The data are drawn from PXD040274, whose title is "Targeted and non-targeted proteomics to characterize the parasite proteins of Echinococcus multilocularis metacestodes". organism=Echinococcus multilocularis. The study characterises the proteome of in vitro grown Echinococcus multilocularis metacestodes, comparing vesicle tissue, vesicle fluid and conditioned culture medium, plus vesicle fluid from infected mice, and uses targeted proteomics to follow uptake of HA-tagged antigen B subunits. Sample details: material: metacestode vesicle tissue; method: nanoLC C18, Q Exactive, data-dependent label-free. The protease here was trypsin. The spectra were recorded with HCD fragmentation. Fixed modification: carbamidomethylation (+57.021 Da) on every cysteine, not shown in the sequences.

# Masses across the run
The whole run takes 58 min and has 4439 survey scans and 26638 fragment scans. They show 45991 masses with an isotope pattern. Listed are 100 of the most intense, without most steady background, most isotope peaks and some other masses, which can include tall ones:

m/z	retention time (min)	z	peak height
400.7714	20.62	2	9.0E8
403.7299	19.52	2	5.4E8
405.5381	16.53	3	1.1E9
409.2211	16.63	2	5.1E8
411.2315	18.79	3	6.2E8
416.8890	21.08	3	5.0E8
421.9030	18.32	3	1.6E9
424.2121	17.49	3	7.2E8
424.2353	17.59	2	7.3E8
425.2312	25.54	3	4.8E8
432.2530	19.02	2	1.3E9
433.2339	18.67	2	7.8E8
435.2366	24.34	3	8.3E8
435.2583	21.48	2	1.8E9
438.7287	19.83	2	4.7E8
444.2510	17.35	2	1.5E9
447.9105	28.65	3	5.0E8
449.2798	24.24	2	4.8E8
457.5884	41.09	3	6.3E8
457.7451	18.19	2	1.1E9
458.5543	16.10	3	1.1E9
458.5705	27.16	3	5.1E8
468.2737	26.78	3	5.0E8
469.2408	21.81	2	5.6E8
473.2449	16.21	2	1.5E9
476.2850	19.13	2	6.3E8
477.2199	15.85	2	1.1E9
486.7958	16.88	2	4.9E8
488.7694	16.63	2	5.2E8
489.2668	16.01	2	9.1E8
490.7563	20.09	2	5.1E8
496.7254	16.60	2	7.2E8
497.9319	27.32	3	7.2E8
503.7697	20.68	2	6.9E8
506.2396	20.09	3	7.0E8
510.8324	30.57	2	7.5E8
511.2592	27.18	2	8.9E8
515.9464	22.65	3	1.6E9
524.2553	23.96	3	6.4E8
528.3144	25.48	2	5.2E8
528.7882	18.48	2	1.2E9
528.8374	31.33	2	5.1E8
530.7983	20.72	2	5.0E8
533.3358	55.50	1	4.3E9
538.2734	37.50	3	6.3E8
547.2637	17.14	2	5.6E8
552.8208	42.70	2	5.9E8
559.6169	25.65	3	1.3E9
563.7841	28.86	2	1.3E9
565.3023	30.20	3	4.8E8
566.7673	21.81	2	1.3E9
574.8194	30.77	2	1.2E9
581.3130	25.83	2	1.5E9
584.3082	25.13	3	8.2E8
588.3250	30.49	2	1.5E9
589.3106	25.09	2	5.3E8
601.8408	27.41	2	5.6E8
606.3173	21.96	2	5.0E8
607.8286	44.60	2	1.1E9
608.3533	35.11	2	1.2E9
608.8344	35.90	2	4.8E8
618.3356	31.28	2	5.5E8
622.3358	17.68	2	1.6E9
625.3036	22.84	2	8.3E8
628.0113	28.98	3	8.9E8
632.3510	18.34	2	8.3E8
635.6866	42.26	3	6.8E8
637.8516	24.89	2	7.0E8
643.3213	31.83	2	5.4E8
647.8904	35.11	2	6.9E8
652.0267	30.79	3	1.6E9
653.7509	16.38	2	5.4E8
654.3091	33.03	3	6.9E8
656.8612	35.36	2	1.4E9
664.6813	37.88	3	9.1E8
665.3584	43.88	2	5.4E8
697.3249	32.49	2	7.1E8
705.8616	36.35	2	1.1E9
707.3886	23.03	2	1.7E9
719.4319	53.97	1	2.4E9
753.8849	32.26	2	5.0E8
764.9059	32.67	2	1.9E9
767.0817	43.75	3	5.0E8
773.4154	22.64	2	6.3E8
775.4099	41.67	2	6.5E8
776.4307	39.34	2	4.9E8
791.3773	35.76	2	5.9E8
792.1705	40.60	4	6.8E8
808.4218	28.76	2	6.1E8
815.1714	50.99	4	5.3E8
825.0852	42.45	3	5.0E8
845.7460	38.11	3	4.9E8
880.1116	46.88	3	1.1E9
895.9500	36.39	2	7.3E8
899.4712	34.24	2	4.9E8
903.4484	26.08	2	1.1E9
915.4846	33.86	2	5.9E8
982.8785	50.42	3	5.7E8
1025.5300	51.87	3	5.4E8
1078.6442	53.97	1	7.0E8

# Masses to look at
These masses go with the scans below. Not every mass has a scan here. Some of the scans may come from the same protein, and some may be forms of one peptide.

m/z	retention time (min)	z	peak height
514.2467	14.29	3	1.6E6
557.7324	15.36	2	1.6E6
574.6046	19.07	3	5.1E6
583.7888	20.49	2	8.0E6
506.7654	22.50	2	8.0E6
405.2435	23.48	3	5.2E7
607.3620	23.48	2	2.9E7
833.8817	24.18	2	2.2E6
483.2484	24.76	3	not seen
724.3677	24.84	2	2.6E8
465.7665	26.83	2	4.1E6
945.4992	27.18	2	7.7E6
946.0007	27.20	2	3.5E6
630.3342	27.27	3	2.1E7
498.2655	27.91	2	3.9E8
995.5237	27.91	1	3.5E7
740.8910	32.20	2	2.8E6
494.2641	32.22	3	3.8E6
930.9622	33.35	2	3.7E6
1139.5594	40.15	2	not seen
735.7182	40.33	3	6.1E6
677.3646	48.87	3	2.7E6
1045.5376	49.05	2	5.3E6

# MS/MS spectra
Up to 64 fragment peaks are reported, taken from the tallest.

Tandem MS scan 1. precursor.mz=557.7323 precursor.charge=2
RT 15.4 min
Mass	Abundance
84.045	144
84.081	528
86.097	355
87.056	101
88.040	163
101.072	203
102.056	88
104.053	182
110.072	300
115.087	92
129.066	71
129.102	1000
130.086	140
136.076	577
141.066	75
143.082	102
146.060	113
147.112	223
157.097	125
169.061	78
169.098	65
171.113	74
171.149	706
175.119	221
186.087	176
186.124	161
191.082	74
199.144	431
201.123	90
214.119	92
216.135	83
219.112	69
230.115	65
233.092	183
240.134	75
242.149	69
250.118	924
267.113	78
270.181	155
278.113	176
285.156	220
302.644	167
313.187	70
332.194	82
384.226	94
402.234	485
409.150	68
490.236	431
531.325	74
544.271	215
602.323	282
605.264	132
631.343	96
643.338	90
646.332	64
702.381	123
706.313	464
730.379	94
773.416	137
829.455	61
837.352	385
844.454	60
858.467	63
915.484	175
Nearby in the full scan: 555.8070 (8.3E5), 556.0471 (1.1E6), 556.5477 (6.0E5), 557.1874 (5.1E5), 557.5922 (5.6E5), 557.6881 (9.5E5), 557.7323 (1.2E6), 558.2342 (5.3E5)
Peptide call: NYMTDSNNR
Estimated confidence: 0.99
Lower-ranked matches: none close
Explained peaks:
ion	m/z
y1	175.119
y4	490.236
y5	605.264
y6	706.313
y7	837.352
b2	278.113
b3	409.150
a1	87.056
a2	250.118
imm. D	88.040
imm. M	104.053
imm. Y	136.076
Probable co-eluting peptide: VGQVQPTAGTR (2+), giving b2 157.097, b3 285.156, b4 384.226, y6 602.323, y7 730.379, y8 829.455

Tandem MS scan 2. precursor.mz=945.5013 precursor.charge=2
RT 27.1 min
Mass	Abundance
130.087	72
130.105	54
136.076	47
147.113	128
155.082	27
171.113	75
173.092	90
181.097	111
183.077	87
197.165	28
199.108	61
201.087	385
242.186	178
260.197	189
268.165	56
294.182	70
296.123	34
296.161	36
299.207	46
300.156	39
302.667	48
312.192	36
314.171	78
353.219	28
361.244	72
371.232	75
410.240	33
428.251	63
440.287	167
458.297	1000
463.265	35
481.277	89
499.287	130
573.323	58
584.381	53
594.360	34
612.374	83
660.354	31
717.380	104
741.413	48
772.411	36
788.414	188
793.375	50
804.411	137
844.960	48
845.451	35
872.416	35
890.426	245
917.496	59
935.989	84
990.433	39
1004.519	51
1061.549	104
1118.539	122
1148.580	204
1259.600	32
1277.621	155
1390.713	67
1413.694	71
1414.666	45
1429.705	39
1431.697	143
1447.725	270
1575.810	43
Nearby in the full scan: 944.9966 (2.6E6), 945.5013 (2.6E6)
Peptide call: EAIKGLESGSLSGSDPTLK selected as M+1
Estimated confidence: 0.99
Lower-ranked matches: none close
Explained peaks:
ion	m/z
y1	147.113
y2	260.197
y3	361.244
y4	458.297
y5	573.323
y6	660.354
y7	717.380
y8	804.411
y9	917.496
y10	1004.519
y11	1061.549
y12	1148.580
y13	1277.621
y14	1390.713
y15	1447.725
y16	1575.810
y16²⁺	788.414
y17²⁺	844.960
b2	201.087
b3	314.171
b5	499.287
b6	612.374
b7	741.413
b15	1431.697
y1-NH3	130.087
y2-H2O	242.186
y4-H2O	440.287
y13-H2O	1259.600
y15-H2O	1429.705
b2-H2O	183.077
b3-H2O	296.161
b5-H2O	481.277
b6-H2O	594.360
b15-H2O	1413.694
b15-NH3	1414.666
a2	173.092
a6	584.381
prec-H2O²⁺	935.989
int. GL	171.113
int. PT-H2O	181.097
int. PT	199.108
int. PTL-H2O	294.182
int. IKG	299.207
int. GLE	300.156
int. PTL	312.192
int. KGLE	428.251

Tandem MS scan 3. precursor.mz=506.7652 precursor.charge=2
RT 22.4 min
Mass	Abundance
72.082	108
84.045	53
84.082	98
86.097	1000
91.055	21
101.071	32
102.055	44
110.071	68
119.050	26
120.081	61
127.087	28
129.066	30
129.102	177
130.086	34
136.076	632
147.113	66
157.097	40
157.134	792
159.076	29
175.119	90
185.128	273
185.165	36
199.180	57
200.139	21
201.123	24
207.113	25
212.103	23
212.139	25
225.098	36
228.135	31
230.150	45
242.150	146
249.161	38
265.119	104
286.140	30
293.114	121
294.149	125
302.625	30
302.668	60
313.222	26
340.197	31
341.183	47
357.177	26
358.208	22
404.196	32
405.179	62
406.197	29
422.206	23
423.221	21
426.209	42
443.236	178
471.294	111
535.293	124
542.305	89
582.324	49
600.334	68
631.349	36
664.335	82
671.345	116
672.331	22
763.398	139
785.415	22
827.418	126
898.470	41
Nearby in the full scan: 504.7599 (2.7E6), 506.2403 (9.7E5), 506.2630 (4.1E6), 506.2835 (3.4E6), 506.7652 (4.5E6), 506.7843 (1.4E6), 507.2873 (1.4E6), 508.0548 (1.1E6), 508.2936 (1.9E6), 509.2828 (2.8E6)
Peptide call: ALYELQM[+15.9949]K selected as M+1
Estimated confidence: 0.99
Lower-ranked matches: none close
Explained peaks:
ion	m/z
y1	147.113
y2	294.149
y3	422.206
y4	535.293
y5	664.335
b2	185.128
y1-H2O	129.102
y1-NH3	130.086
y2-CH4SO	230.150
y3-CH4SO	358.208
y3-H2O	404.196
y3-NH3	405.179
y4-CH4SO	471.294
y5-CH4SO	600.334
y6-CH4SO	763.398
a2	157.134
int. LQ	242.150
int. YE-CO	265.119
int. YE	293.114
int. LYE	406.197
imm. E-H2O	84.045
imm. K-NH3	84.082
imm. L/I	86.097
imm. Q	101.071
imm. E	102.055
imm. Y	136.076

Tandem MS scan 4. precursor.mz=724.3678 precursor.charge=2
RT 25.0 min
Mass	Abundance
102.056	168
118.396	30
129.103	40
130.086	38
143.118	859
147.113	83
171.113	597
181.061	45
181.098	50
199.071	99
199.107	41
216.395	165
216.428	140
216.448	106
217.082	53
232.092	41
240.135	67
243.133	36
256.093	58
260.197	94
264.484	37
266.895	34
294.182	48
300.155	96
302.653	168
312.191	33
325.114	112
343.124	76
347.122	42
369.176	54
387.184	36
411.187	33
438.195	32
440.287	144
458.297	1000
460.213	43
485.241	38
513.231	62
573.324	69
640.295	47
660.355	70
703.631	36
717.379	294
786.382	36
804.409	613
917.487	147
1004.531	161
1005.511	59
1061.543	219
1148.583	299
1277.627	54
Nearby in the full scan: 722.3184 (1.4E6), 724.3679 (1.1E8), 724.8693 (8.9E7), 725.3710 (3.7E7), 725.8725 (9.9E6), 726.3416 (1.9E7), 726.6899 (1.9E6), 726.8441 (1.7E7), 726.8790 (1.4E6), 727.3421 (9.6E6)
Peptide call: GLESGSLSGSDPTLK
Estimated confidence: 0.99
Lower-ranked matches: none close
Explained peaks:
ion	m/z
y1	147.113
y2	260.197
y4	458.297
y5	573.324
y6	660.355
y7	717.379
y8	804.409
y9	917.487
y10	1004.531
y11	1061.543
y12	1148.583
y13	1277.627
b2	171.113
b3	300.155
b4	387.184
y1-H2O	129.103
y1-NH3	130.086
y4-H2O	440.287
b4-H2O	369.176
b6-H2O	513.231
a2	143.118
int. PT-H2O	181.098
int. ES-H2O	199.071
int. PT	199.107
int. ES	217.082
int. SGS	232.092
int. LE	243.133
int. PTL-H2O	294.182
int. PTL	312.191
int. SGSD	347.122
imm. E	102.056

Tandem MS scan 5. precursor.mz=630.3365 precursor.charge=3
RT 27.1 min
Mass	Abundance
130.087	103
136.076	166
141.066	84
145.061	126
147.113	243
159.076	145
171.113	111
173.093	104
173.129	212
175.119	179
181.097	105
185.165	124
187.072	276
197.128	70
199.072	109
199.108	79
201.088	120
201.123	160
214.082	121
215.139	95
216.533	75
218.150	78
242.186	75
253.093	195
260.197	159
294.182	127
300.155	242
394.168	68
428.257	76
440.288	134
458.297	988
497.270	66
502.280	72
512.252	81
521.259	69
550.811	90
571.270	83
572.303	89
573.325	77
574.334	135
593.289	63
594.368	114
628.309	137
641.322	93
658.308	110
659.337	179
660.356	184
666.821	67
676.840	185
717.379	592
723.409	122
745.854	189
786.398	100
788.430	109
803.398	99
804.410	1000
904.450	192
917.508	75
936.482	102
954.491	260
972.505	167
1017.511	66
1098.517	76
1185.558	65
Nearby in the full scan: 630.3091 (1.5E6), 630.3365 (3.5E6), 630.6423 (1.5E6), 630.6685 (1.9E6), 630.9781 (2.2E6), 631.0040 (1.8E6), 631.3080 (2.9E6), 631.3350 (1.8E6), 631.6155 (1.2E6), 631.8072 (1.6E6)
Against scan 4, the neutral mass is about 441.27 Da heavier. The peaks in common include scan 4's y1, y2, y4, y5, y6, y7 and y8.
Peptide call: EAIKGLESGSLSGSDPTLK
Estimated confidence: 0.99
Lower-ranked matches: none close
Explained peaks:
ion	m/z
y1	147.113
y2	260.197
y4	458.297
y5	573.325
y6	660.356
y7	717.379
y8	804.410
b2	201.088
b10	972.505
y1-NH3	130.087
y2-H2O	242.186
y4-H2O	440.288
y8-H2O	786.398
b7-H2O	723.409
b10-H2O	954.491
a2	173.093
int. SG	145.061
int. GL	171.113
int. SL-CO	173.129
int. PT-H2O	181.097
int. TL-H2O	197.128
int. PT	199.108
int. SL	201.123
int. TL	215.139
Probable co-eluting peptide: GELVSAFSGHTNDVNSVR (3+), giving y1 175.119, b2 187.072, b3 300.155, y5 574.334, y7 803.398, y8 904.450, y11 1185.558

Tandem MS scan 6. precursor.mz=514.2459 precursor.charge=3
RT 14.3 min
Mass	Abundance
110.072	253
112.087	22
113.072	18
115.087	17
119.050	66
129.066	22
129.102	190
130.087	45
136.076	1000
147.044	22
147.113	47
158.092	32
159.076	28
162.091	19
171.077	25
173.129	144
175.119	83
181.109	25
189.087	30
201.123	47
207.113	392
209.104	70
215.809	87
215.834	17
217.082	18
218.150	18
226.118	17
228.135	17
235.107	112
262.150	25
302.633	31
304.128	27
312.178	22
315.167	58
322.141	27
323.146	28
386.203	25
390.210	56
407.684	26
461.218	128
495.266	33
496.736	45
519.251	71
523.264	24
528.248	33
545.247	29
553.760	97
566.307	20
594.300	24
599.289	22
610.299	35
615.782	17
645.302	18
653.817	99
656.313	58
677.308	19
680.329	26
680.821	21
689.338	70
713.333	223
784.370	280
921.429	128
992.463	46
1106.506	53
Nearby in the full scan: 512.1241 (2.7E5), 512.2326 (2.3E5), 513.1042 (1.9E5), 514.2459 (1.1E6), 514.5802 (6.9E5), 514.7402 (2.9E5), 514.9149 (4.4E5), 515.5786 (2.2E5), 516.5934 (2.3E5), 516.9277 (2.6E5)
Peptide call: YASINAHAGHEQSR
Estimated confidence: 0.99
Lower-ranked matches: none close
Explained peaks:
ion	m/z
y1	175.119
y2	262.150
y3	390.210
y4	519.251
y5	656.313
y6	713.333
y7	784.370
y8	921.429
y8²⁺	461.218
y9	992.463
y9²⁺	496.736
y10	1106.506
y10²⁺	553.760
y11²⁺	610.299
y12²⁺	653.817
y13²⁺	689.338
b2	235.107
b3	322.141
y1-NH3	158.092
y10-NH3²⁺	545.247
y12-NH3²⁺	645.302
y13-H2O²⁺	680.329
y13-NH3²⁺	680.821
b3-H2O	304.128
a2	207.113
int. AG	129.066
int. AS	159.076
int. SI-CO	173.129
int. AH-CO	181.109
int. SI	201.123
int. AH	209.104
int. IN	228.135
int. SIN	315.167
int. NAH	323.146
int. ASIN	386.203
imm. H	110.072
imm. R-NH3	112.087
imm. Y	136.076

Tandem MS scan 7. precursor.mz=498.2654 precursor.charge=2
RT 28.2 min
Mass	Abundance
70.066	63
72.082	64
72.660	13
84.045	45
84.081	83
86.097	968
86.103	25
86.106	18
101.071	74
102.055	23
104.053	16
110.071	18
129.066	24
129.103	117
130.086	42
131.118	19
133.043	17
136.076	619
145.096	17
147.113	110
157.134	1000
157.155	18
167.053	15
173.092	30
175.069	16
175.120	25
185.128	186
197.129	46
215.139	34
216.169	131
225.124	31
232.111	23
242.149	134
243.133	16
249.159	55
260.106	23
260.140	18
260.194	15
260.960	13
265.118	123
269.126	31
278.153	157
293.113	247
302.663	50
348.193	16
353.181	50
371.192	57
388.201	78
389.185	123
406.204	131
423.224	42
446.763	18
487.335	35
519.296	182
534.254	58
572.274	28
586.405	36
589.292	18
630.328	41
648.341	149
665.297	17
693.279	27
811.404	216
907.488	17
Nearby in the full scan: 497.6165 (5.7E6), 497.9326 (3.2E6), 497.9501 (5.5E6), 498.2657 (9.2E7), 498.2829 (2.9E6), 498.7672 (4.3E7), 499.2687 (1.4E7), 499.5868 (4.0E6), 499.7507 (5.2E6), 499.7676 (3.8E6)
Peptide call: ALYELQMK
Estimated confidence: 0.99
Lower-ranked matches: none close
Explained peaks:
ion	m/z
y1	147.113
y2	278.153
y4	519.296
y5	648.341
y6	811.404
y6²⁺	406.204
b2	185.128
b3	348.193
y1-H2O	129.103
y1-NH3	130.086
y3-H2O	388.201
y3-NH3	389.185
y5-H2O	630.328
a2	157.134
int. EL-CO	215.139
int. EL-H2O	225.124
int. QM-CO	232.111
int. LQ	242.149
int. EL	243.133
int. QM	260.106
int. YE-CO	265.118
int. YE	293.113
int. ELQ-H2O	353.181
int. ELQ	371.192
int. YELQ	534.254
imm. E-H2O	84.045
imm. K-NH3	84.081
imm. L/I	86.097
imm. Q	101.071
imm. E	102.055
imm. M	104.053
imm. Y	136.076

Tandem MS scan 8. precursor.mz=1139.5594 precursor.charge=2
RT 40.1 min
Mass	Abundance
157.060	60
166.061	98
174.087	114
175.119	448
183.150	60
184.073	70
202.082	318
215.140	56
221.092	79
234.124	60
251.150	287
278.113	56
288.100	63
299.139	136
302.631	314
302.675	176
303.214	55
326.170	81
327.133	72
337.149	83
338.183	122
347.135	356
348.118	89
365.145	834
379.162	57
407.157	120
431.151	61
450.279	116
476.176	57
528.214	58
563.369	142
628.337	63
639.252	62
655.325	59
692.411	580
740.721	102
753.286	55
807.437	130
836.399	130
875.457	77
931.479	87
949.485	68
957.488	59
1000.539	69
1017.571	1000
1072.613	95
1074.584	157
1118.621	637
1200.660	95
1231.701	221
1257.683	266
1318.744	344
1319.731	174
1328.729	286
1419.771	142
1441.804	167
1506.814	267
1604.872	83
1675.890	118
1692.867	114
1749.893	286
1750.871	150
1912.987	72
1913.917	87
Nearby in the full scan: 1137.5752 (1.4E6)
Peptide call: unknown

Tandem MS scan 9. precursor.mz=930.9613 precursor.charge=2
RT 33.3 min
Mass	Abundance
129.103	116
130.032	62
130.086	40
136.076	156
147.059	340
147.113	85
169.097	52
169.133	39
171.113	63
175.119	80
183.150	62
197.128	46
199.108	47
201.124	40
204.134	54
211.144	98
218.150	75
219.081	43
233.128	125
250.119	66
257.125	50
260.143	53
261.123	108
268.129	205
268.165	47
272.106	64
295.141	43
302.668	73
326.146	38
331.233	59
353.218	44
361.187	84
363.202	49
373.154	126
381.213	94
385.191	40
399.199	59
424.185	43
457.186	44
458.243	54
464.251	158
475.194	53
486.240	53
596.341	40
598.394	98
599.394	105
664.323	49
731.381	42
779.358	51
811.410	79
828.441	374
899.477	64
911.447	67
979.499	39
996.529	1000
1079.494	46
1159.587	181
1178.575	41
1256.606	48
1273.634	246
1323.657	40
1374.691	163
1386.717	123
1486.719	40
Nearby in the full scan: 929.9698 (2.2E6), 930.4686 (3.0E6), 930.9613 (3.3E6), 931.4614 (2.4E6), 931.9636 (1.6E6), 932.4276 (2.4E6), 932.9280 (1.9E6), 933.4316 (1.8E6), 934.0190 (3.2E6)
Peptide call: AGQSMINYPAPPMQISR
Estimated confidence: 0.99
Lower-ranked matches: none close
Explained peaks:
ion	m/z
y1	175.119
y6	731.381
y7	828.441
y8	899.477
y9	996.529
y10	1159.587
y11	1273.634
y12	1386.717
b3	257.125
b5	475.194
y7-NH3	811.410
y9-NH3	979.499
y11-NH3	1256.606
b4-H2O	326.146
b5-H2O	457.186
int. PA	169.097
int. IS	201.124
int. SM	219.081
int. YP-CO	233.128
int. YP	261.123
int. PAPP	363.202
imm. Y	136.076

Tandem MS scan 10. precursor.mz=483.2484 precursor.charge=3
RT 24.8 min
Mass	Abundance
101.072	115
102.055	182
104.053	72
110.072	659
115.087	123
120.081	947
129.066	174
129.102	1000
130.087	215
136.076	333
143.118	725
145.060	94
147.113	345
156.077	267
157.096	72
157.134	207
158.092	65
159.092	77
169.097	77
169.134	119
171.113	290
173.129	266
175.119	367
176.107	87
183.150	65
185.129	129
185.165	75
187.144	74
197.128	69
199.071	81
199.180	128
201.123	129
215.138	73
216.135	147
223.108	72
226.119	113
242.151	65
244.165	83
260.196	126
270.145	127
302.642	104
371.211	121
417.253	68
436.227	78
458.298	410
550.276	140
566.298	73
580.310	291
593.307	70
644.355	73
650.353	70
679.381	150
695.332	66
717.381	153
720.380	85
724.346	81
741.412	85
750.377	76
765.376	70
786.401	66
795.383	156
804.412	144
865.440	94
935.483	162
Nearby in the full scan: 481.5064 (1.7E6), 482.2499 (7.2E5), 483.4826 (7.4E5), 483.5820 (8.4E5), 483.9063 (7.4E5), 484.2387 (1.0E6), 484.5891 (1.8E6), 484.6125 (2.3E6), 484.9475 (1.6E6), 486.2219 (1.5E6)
Same neutral mass as scan 4, in a different charge state and at about the same time. Shared peaks include that scan's b2, y1, y2, y4, y7 and y8.
Peptide call: GLESGSLSGSDPTLK
Estimated confidence: 0.90
Lower-ranked matches: none close
Explained peaks:
ion	m/z
y1	147.113
y2	260.196
y4	458.298
y7	717.381
y8	804.412
b2	171.113
y1-H2O	129.102
y1-NH3	130.087
y8-H2O	786.401
a2	143.118
imm. E	102.055

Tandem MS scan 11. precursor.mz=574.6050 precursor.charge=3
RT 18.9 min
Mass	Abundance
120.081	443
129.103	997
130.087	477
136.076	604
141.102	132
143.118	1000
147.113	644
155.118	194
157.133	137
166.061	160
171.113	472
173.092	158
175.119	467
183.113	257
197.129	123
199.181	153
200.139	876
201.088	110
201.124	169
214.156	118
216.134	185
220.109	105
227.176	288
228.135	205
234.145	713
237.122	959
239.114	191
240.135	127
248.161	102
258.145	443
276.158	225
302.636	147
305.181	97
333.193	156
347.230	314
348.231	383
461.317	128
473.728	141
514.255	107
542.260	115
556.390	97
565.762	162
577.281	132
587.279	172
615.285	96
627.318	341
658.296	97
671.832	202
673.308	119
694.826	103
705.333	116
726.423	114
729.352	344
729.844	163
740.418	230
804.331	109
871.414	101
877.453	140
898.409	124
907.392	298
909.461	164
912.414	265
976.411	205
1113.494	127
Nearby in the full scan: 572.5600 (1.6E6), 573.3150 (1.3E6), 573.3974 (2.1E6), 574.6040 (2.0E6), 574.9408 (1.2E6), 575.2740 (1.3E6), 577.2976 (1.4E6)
Peptide call: TYDSLDRPPNEEASK
Estimated confidence: 0.99
Lower-ranked matches: none close
Explained peaks:
ion	m/z
y1	147.113
y2	234.145
y3	305.181
y8	871.414
y9²⁺	514.255
y12²⁺	671.832
y13²⁺	729.352
y1-H2O	129.103
y1-NH3	130.087
y2-H2O	216.134
a2	237.122
imm. Y	136.076

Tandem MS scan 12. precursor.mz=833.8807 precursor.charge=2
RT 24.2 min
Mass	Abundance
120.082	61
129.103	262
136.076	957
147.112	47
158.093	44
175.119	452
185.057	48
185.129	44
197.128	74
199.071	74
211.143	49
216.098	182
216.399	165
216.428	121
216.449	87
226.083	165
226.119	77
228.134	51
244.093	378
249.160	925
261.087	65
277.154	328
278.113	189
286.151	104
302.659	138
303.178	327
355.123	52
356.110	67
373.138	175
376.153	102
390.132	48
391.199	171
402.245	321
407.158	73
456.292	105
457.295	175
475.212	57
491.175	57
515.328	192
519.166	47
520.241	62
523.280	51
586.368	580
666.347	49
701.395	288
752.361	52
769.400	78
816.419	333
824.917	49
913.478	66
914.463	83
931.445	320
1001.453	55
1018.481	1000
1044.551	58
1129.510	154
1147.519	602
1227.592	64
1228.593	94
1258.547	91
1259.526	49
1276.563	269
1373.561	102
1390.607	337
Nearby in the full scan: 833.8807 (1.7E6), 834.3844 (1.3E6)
Peptide call: LYNEESDDDALVQR
Estimated confidence: 0.99
Lower-ranked matches: none close
Explained peaks:
ion	m/z
y1	175.119
y2	303.178
y3	402.245
y4	515.328
y5	586.368
y6	701.395
y7	816.419
y8	931.445
y9	1018.481
y10	1147.519
y11	1276.563
y12	1390.607
b2	277.154
b3	391.199
b4	520.241
y1-NH3	158.093
y2-NH3	286.151
y9-NH3	1001.453
y10-H2O	1129.510
y11-H2O	1258.547
y11-NH3	1259.526
a2	249.160
int. AL	185.129
int. NE-CO	216.098
int. NE-H2O	226.083
int. VQ	228.134
int. NE	244.093
int. YN	278.113
int. NEE-H2O	355.123
int. NEE	373.138
int. YNE	407.158
imm. Y	136.076

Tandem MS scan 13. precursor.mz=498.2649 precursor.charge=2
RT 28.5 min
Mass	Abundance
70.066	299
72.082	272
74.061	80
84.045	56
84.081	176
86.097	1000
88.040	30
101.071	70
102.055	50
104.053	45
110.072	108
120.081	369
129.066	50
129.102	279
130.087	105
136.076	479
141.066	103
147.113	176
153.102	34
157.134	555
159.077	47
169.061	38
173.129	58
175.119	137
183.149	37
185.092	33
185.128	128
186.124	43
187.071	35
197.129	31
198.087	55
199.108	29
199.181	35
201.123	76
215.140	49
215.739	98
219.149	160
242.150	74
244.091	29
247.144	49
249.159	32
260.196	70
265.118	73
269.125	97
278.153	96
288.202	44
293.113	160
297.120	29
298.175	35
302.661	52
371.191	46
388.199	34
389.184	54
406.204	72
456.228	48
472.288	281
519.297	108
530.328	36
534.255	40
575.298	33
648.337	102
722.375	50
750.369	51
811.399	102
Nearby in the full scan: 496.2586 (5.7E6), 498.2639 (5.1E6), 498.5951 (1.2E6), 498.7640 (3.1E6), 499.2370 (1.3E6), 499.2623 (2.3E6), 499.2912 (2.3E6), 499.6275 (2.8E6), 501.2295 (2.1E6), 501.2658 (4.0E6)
Same precursor as scan 7 and at about the same time. Recurring here: that scan's b2, y1, y2, y4, y5 and y6.
Peptide call: ALYELQMK
Estimated confidence: 0.99
Lower-ranked matches: none close
Explained peaks:
ion	m/z
y1	147.113
y2	278.153
y4	519.297
y5	648.337
y6	811.399
b2	185.128
y1-H2O	129.102
y1-NH3	130.087
y3-H2O	388.199
y3-NH3	389.184
a2	157.134
int. LQ	242.150
int. YE-CO	265.118
int. YE	293.113
int. ELQ	371.191
int. YELQ	534.255
imm. E-H2O	84.045
imm. K-NH3	84.081
imm. L/I	86.097
imm. Q	101.071
imm. E	102.055
imm. M	104.053
imm. Y	136.076

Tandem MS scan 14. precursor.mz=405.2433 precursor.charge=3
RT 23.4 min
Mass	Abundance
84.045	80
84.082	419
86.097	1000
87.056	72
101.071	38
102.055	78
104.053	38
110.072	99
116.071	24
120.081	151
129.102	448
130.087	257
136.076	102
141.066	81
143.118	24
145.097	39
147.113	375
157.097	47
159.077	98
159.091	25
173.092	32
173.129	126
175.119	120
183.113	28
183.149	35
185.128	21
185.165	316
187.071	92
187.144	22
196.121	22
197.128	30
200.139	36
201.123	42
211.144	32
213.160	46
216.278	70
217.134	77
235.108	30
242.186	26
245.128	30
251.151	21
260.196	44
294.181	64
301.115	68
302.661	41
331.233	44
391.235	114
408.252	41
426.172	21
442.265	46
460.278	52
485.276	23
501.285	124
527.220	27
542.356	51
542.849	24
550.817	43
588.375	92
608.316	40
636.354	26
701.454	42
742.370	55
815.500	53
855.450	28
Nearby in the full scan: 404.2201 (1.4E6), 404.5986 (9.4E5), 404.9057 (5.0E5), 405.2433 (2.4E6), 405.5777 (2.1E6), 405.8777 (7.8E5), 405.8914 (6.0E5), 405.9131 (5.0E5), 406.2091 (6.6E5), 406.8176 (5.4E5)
Peptide call: LVGENLKEAIK
Estimated confidence: 0.99
Lower-ranked matches: none close
Explained peaks:
ion	m/z
y1	147.113
y2	260.196
y3	331.233
y4	460.278
y5	588.375
y6	701.454
y7	815.500
y7²⁺	408.252
y9²⁺	501.285
y10²⁺	550.817
b2	213.160
y1-H2O	129.102
y1-NH3	130.087
y4-H2O	442.265
a2	185.165
a3	242.186
int. VG	157.097
int. GE-CO	159.077
int. AI	185.128
int. GE	187.071
int. GEN	301.115
imm. E-H2O	84.045
imm. K-NH3	84.082
imm. L/I	86.097
imm. N	87.056
imm. E	102.055

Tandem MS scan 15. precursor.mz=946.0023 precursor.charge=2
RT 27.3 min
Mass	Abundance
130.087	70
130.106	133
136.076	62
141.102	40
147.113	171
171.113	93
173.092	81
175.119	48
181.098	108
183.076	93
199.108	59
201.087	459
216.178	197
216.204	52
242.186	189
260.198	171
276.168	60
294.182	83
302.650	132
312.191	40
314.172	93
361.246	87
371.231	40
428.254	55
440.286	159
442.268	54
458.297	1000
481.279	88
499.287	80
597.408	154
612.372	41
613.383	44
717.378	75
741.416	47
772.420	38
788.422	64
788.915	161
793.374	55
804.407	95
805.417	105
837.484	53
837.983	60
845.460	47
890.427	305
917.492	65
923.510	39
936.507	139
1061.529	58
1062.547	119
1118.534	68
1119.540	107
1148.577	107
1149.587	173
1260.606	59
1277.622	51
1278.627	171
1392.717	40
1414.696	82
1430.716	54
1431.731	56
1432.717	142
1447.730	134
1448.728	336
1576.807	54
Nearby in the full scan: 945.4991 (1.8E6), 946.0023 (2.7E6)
Peptide call: EAIKGLESGSLSGSDPTLK selected as M+2
Estimated confidence: 0.99
Lower-ranked matches: none close
Explained peaks:
ion	m/z
y1	147.113
y2	260.198
y3	361.246
y4	458.297
y7	717.378
y8	804.407
y9	917.492
y12	1148.577
y13	1277.622
y15	1447.730
y16²⁺	788.422
b2	201.087
b3	314.172
b4	442.268
b5	499.287
b6	612.372
b7	741.416
y1-NH3	130.087
y2-H2O	242.186
y4-H2O	440.286
y13-NH3	1260.606
y15-NH3	1430.716
b2-H2O	183.076
b5-H2O	481.279
a2	173.092
int. GL	171.113
int. PT-H2O	181.098
int. PT	199.108
int. PTL-H2O	294.182
int. PTL	312.191
y8 13C	805.417
y12 13C	1149.587
y13 13C	1278.627
y15-NH3 13C	1431.731
y15 13C	1448.728

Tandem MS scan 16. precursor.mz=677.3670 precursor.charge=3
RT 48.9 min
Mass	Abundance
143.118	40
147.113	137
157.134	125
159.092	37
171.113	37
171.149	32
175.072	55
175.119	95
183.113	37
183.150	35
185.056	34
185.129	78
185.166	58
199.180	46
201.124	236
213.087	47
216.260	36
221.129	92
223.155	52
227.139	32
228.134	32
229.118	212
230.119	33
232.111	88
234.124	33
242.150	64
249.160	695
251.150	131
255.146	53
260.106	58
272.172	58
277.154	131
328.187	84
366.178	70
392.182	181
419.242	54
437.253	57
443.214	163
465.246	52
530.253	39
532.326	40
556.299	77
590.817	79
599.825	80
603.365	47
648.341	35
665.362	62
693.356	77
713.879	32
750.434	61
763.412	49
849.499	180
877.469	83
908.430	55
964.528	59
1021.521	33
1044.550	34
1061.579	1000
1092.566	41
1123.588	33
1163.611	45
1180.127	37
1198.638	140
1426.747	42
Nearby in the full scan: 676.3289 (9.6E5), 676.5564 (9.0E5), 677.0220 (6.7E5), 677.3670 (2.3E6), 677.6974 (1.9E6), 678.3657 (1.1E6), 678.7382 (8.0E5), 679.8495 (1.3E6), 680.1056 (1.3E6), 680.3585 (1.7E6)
Peptide call: YLDIVDLHPDVFAIFPR
Estimated confidence: 0.90
Lower-ranked matches: none close
Explained peaks:
ion	m/z
y1	175.119
y2	272.172
y3	419.242
y4	532.326
y5	603.365
y6	750.434
y7	849.499
y8	964.528
y9	1061.579
y10	1198.638
y10²⁺	599.825
y12	1426.747
y12²⁺	713.879
y13²⁺	763.412
y15²⁺	877.469
b2	277.154
b3	392.182
y2-NH3	255.146
y9-NH3	1044.550
y10-H2O²⁺	590.817
a2	249.160
int. AI-CO	157.134
int. AI	185.129
int. LD-CO	201.124
int. PD	213.087
int. LH-CO	223.155
int. LD	229.118
int. LH	251.150
int. DIV	328.187
int. DLH	366.178
int. DIVD	443.214
int. VDLH	465.246

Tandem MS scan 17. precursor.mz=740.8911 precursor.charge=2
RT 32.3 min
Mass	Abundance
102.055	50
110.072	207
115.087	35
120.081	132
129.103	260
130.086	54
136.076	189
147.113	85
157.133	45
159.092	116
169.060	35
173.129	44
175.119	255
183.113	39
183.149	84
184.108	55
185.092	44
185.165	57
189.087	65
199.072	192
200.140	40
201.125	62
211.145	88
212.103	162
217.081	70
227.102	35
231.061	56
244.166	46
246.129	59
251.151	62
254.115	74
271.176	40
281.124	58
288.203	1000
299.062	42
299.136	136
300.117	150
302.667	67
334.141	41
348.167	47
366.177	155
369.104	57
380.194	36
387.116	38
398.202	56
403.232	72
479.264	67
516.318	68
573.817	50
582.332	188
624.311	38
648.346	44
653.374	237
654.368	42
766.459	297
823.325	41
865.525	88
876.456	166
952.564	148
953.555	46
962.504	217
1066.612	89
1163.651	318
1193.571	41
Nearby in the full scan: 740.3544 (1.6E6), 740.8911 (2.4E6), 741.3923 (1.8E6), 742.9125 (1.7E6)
Peptide call: DTTPNSVLHLDIR
Estimated confidence: 0.99
Lower-ranked matches: none close
Explained peaks:
ion	m/z
y1	175.119
y2	288.203
y3	403.232
y4	516.318
y5	653.374
y6	766.459
y7	865.525
y8	952.564
y9	1066.612
y10	1163.651
y10²⁺	582.332
b2	217.081
b11	1193.571
y2-NH3	271.176
y10-NH3²⁺	573.817
b2-H2O	199.072
b3-H2O	300.117
a2	189.087
int. PN-CO	184.108
int. PN	212.103
int. LH	251.151
int. PNS-H2O	281.124
int. PNS	299.136
int. HLD	366.177
int. PNSV	398.202
int. LHLD	479.264
int. PNSVLH	648.346
imm. H	110.072

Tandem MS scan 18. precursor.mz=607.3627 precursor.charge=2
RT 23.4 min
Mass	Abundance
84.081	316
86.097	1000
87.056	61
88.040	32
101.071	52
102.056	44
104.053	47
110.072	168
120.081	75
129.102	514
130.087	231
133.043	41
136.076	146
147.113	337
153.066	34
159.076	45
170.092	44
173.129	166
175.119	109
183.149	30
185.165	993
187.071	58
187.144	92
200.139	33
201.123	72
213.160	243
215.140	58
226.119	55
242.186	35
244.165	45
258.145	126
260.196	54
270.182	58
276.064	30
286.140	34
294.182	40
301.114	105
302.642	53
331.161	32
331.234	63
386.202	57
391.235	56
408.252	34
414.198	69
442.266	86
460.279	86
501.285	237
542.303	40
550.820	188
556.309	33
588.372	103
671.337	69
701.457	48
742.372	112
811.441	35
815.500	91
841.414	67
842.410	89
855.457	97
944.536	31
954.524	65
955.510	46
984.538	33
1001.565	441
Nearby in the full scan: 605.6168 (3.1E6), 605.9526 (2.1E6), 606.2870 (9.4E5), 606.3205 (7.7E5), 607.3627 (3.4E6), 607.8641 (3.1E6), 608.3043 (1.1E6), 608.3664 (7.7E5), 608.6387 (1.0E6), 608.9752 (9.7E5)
The same neutral mass as scan 14, in a different charge state and at about the same time. Shared peaks include scan 14's y3, y4, y5, y6, y7, y7²⁺, y9²⁺ and y10²⁺.
Peptide call: LVGENLKEAIK
Estimated confidence: 0.99
Lower-ranked matches: none close
Explained peaks:
ion	m/z
y1	147.113
y2	260.196
y3	331.234
y4	460.279
y5	588.372
y6	701.457
y7	815.500
y7²⁺	408.252
y8	944.536
y9	1001.565
y9²⁺	501.285
y10²⁺	550.820
b2	213.160
b3	270.182
b9	954.524
y1-H2O	129.102
y1-NH3	130.087
y4-H2O	442.266
y9-NH3	984.538
y10-NH3²⁺	542.303
a2	185.165
a3	242.186
int. GE-CO	159.076
int. GE	187.071
int. KE	258.145
int. VGE	286.140
int. GEN	301.114
int. GENL	414.198
imm. K-NH3	84.081
imm. L/I	86.097
imm. N	87.056
imm. E	102.056

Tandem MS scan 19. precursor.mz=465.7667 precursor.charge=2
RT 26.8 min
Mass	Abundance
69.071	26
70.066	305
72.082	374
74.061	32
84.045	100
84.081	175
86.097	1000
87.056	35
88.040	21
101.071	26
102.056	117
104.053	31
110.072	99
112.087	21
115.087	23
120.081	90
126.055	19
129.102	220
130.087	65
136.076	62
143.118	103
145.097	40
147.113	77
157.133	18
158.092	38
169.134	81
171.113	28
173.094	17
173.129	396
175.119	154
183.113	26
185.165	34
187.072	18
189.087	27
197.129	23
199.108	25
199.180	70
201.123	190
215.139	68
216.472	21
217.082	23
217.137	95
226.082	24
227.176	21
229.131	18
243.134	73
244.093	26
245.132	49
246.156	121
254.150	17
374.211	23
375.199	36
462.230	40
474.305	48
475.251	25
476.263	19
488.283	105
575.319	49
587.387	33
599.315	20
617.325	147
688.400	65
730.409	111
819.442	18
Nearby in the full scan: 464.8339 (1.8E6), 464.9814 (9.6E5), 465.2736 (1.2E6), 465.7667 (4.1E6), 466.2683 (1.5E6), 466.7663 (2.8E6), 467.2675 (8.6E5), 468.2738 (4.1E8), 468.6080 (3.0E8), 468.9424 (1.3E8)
Peptide call: SLIEIEAR
Estimated confidence: 0.99
Lower-ranked matches: none close
Explained peaks:
ion	m/z
y1	175.119
y2	246.156
y3	375.199
y4	488.283
y5	617.325
y6	730.409
b2	201.123
y1-NH3	158.092
y2-NH3	229.131
y5-H2O	599.315
b2-H2O	183.113
a2	173.129
int. LI-CO	199.180
int. IE-CO	215.139
int. LI	227.176
int. IE	243.134
imm. E-H2O	84.045
imm. L/I	86.097
imm. E	102.056
imm. R-NH3	112.087

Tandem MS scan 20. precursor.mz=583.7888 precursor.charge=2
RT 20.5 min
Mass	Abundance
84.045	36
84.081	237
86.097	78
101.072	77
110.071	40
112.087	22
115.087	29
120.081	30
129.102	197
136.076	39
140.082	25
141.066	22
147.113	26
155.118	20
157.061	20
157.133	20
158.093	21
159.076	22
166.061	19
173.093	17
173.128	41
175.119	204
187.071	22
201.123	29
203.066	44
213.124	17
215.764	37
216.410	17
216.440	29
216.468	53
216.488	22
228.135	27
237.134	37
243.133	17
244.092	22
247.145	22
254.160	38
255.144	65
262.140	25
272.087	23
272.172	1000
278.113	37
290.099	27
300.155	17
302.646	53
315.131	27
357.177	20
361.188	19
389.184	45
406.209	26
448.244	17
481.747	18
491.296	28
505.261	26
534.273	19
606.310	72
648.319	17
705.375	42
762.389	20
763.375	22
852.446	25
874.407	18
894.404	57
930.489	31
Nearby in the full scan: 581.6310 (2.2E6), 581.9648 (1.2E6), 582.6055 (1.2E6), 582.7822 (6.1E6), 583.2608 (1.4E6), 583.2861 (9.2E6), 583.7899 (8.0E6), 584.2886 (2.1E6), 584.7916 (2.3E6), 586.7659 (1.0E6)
Peptide call: ADQFVTGSVDK
Estimated confidence: 0.90
Lower-ranked matches: none close
Explained peaks:
ion	m/z
y1	147.113
y2	262.140
y4	448.244
y5	505.261
y6	606.310
y7	705.375
y8	852.446
b2	187.071
b3	315.131
y1-H2O	129.102
y9-H2O²⁺	481.747
a2	159.076
imm. Q-NH3	84.045
imm. K-NH3	84.081
imm. Q	101.072
imm. F	120.081

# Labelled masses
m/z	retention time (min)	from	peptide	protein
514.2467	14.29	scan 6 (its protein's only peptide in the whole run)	YASINAHAGHEQSR	non-specific serine/threonine protein kinase (A0A068Y3N2) (rests on one peptide)
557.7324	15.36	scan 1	NYMTDSNNR	Heterolocus tagous nuclear ribonucleoprotein l (A0A068YF47)
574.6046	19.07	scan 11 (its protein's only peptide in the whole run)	TYDSLDRPPNEEASK	Cytochrome B561 (A0A068YDZ1) (rests on one peptide)
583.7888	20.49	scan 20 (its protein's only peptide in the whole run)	ADQFVTGSVDK	Ribosome biolocus tagsis protein wdr12 (A0A068YKW0) (rests on one peptide)
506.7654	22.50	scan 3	ALYELQM[+15.9949]K selected as M+1	Tetraspanin (B6VFH7)
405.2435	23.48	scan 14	LVGENLKEAIK	Tetraspanin (B6VFH7)
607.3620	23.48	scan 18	LVGENLKEAIK	Tetraspanin (B6VFH7)
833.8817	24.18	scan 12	LYNEESDDDALVQR	Large ribosomal subunit protein uL4m (A0A068XZT1)
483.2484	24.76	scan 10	GLESGSLSGSDPTLK	Tetraspanin (B6VFH7)
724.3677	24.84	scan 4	GLESGSLSGSDPTLK	Tetraspanin (B6VFH7)
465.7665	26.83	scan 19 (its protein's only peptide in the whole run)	SLIEIEAR	Syntaxin (A0A068Y634) (rests on one peptide)
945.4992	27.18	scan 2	EAIKGLESGSLSGSDPTLK selected as M+1	Tetraspanin (B6VFH7)
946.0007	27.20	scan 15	EAIKGLESGSLSGSDPTLK selected as M+2	Tetraspanin (B6VFH7)
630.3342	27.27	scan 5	EAIKGLESGSLSGSDPTLK	Tetraspanin (B6VFH7)
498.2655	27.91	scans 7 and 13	ALYELQMK	Tetraspanin (B6VFH7)
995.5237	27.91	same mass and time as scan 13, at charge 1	ALYELQMK	Tetraspanin (B6VFH7)
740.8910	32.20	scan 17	DTTPNSVLHLDIR	Heterolocus tagous nuclear ribonucleoprotein l (A0A068YF47)
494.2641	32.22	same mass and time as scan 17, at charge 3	DTTPNSVLHLDIR	Heterolocus tagous nuclear ribonucleoprotein l (A0A068YF47)
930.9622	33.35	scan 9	AGQSMINYPAPPMQISR	Heterolocus tagous nuclear ribonucleoprotein l (A0A068YF47)
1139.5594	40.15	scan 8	no label	-
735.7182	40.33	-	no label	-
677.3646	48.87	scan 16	YLDIVDLHPDVFAIFPR	Large ribosomal subunit protein uL4m (A0A068XZT1)
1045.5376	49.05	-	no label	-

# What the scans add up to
- Scans 1, 9 and 17: 3 peptides of Heterolocus tagous nuclear ribonucleoprotein l (EmuJ_001116900, A0A068YF47). These scans cover residues 142-154, 526-534 and 643-659 of its 860 residues.
- Scans 2, 3, 4, 5, 7, 10, 13, 14, 15 and 18: 4 peptides of Tetraspanin (EmuJ_001077100, B6VFH7). These scans cover residues 111-144 of its 225 residues.
- Scans 12 and 16: 2 peptides of Large ribosomal subunit protein uL4m (EmuJ_000520400, A0A068XZT1). These scans cover residues 97-113 and 242-255 of its 479 residues.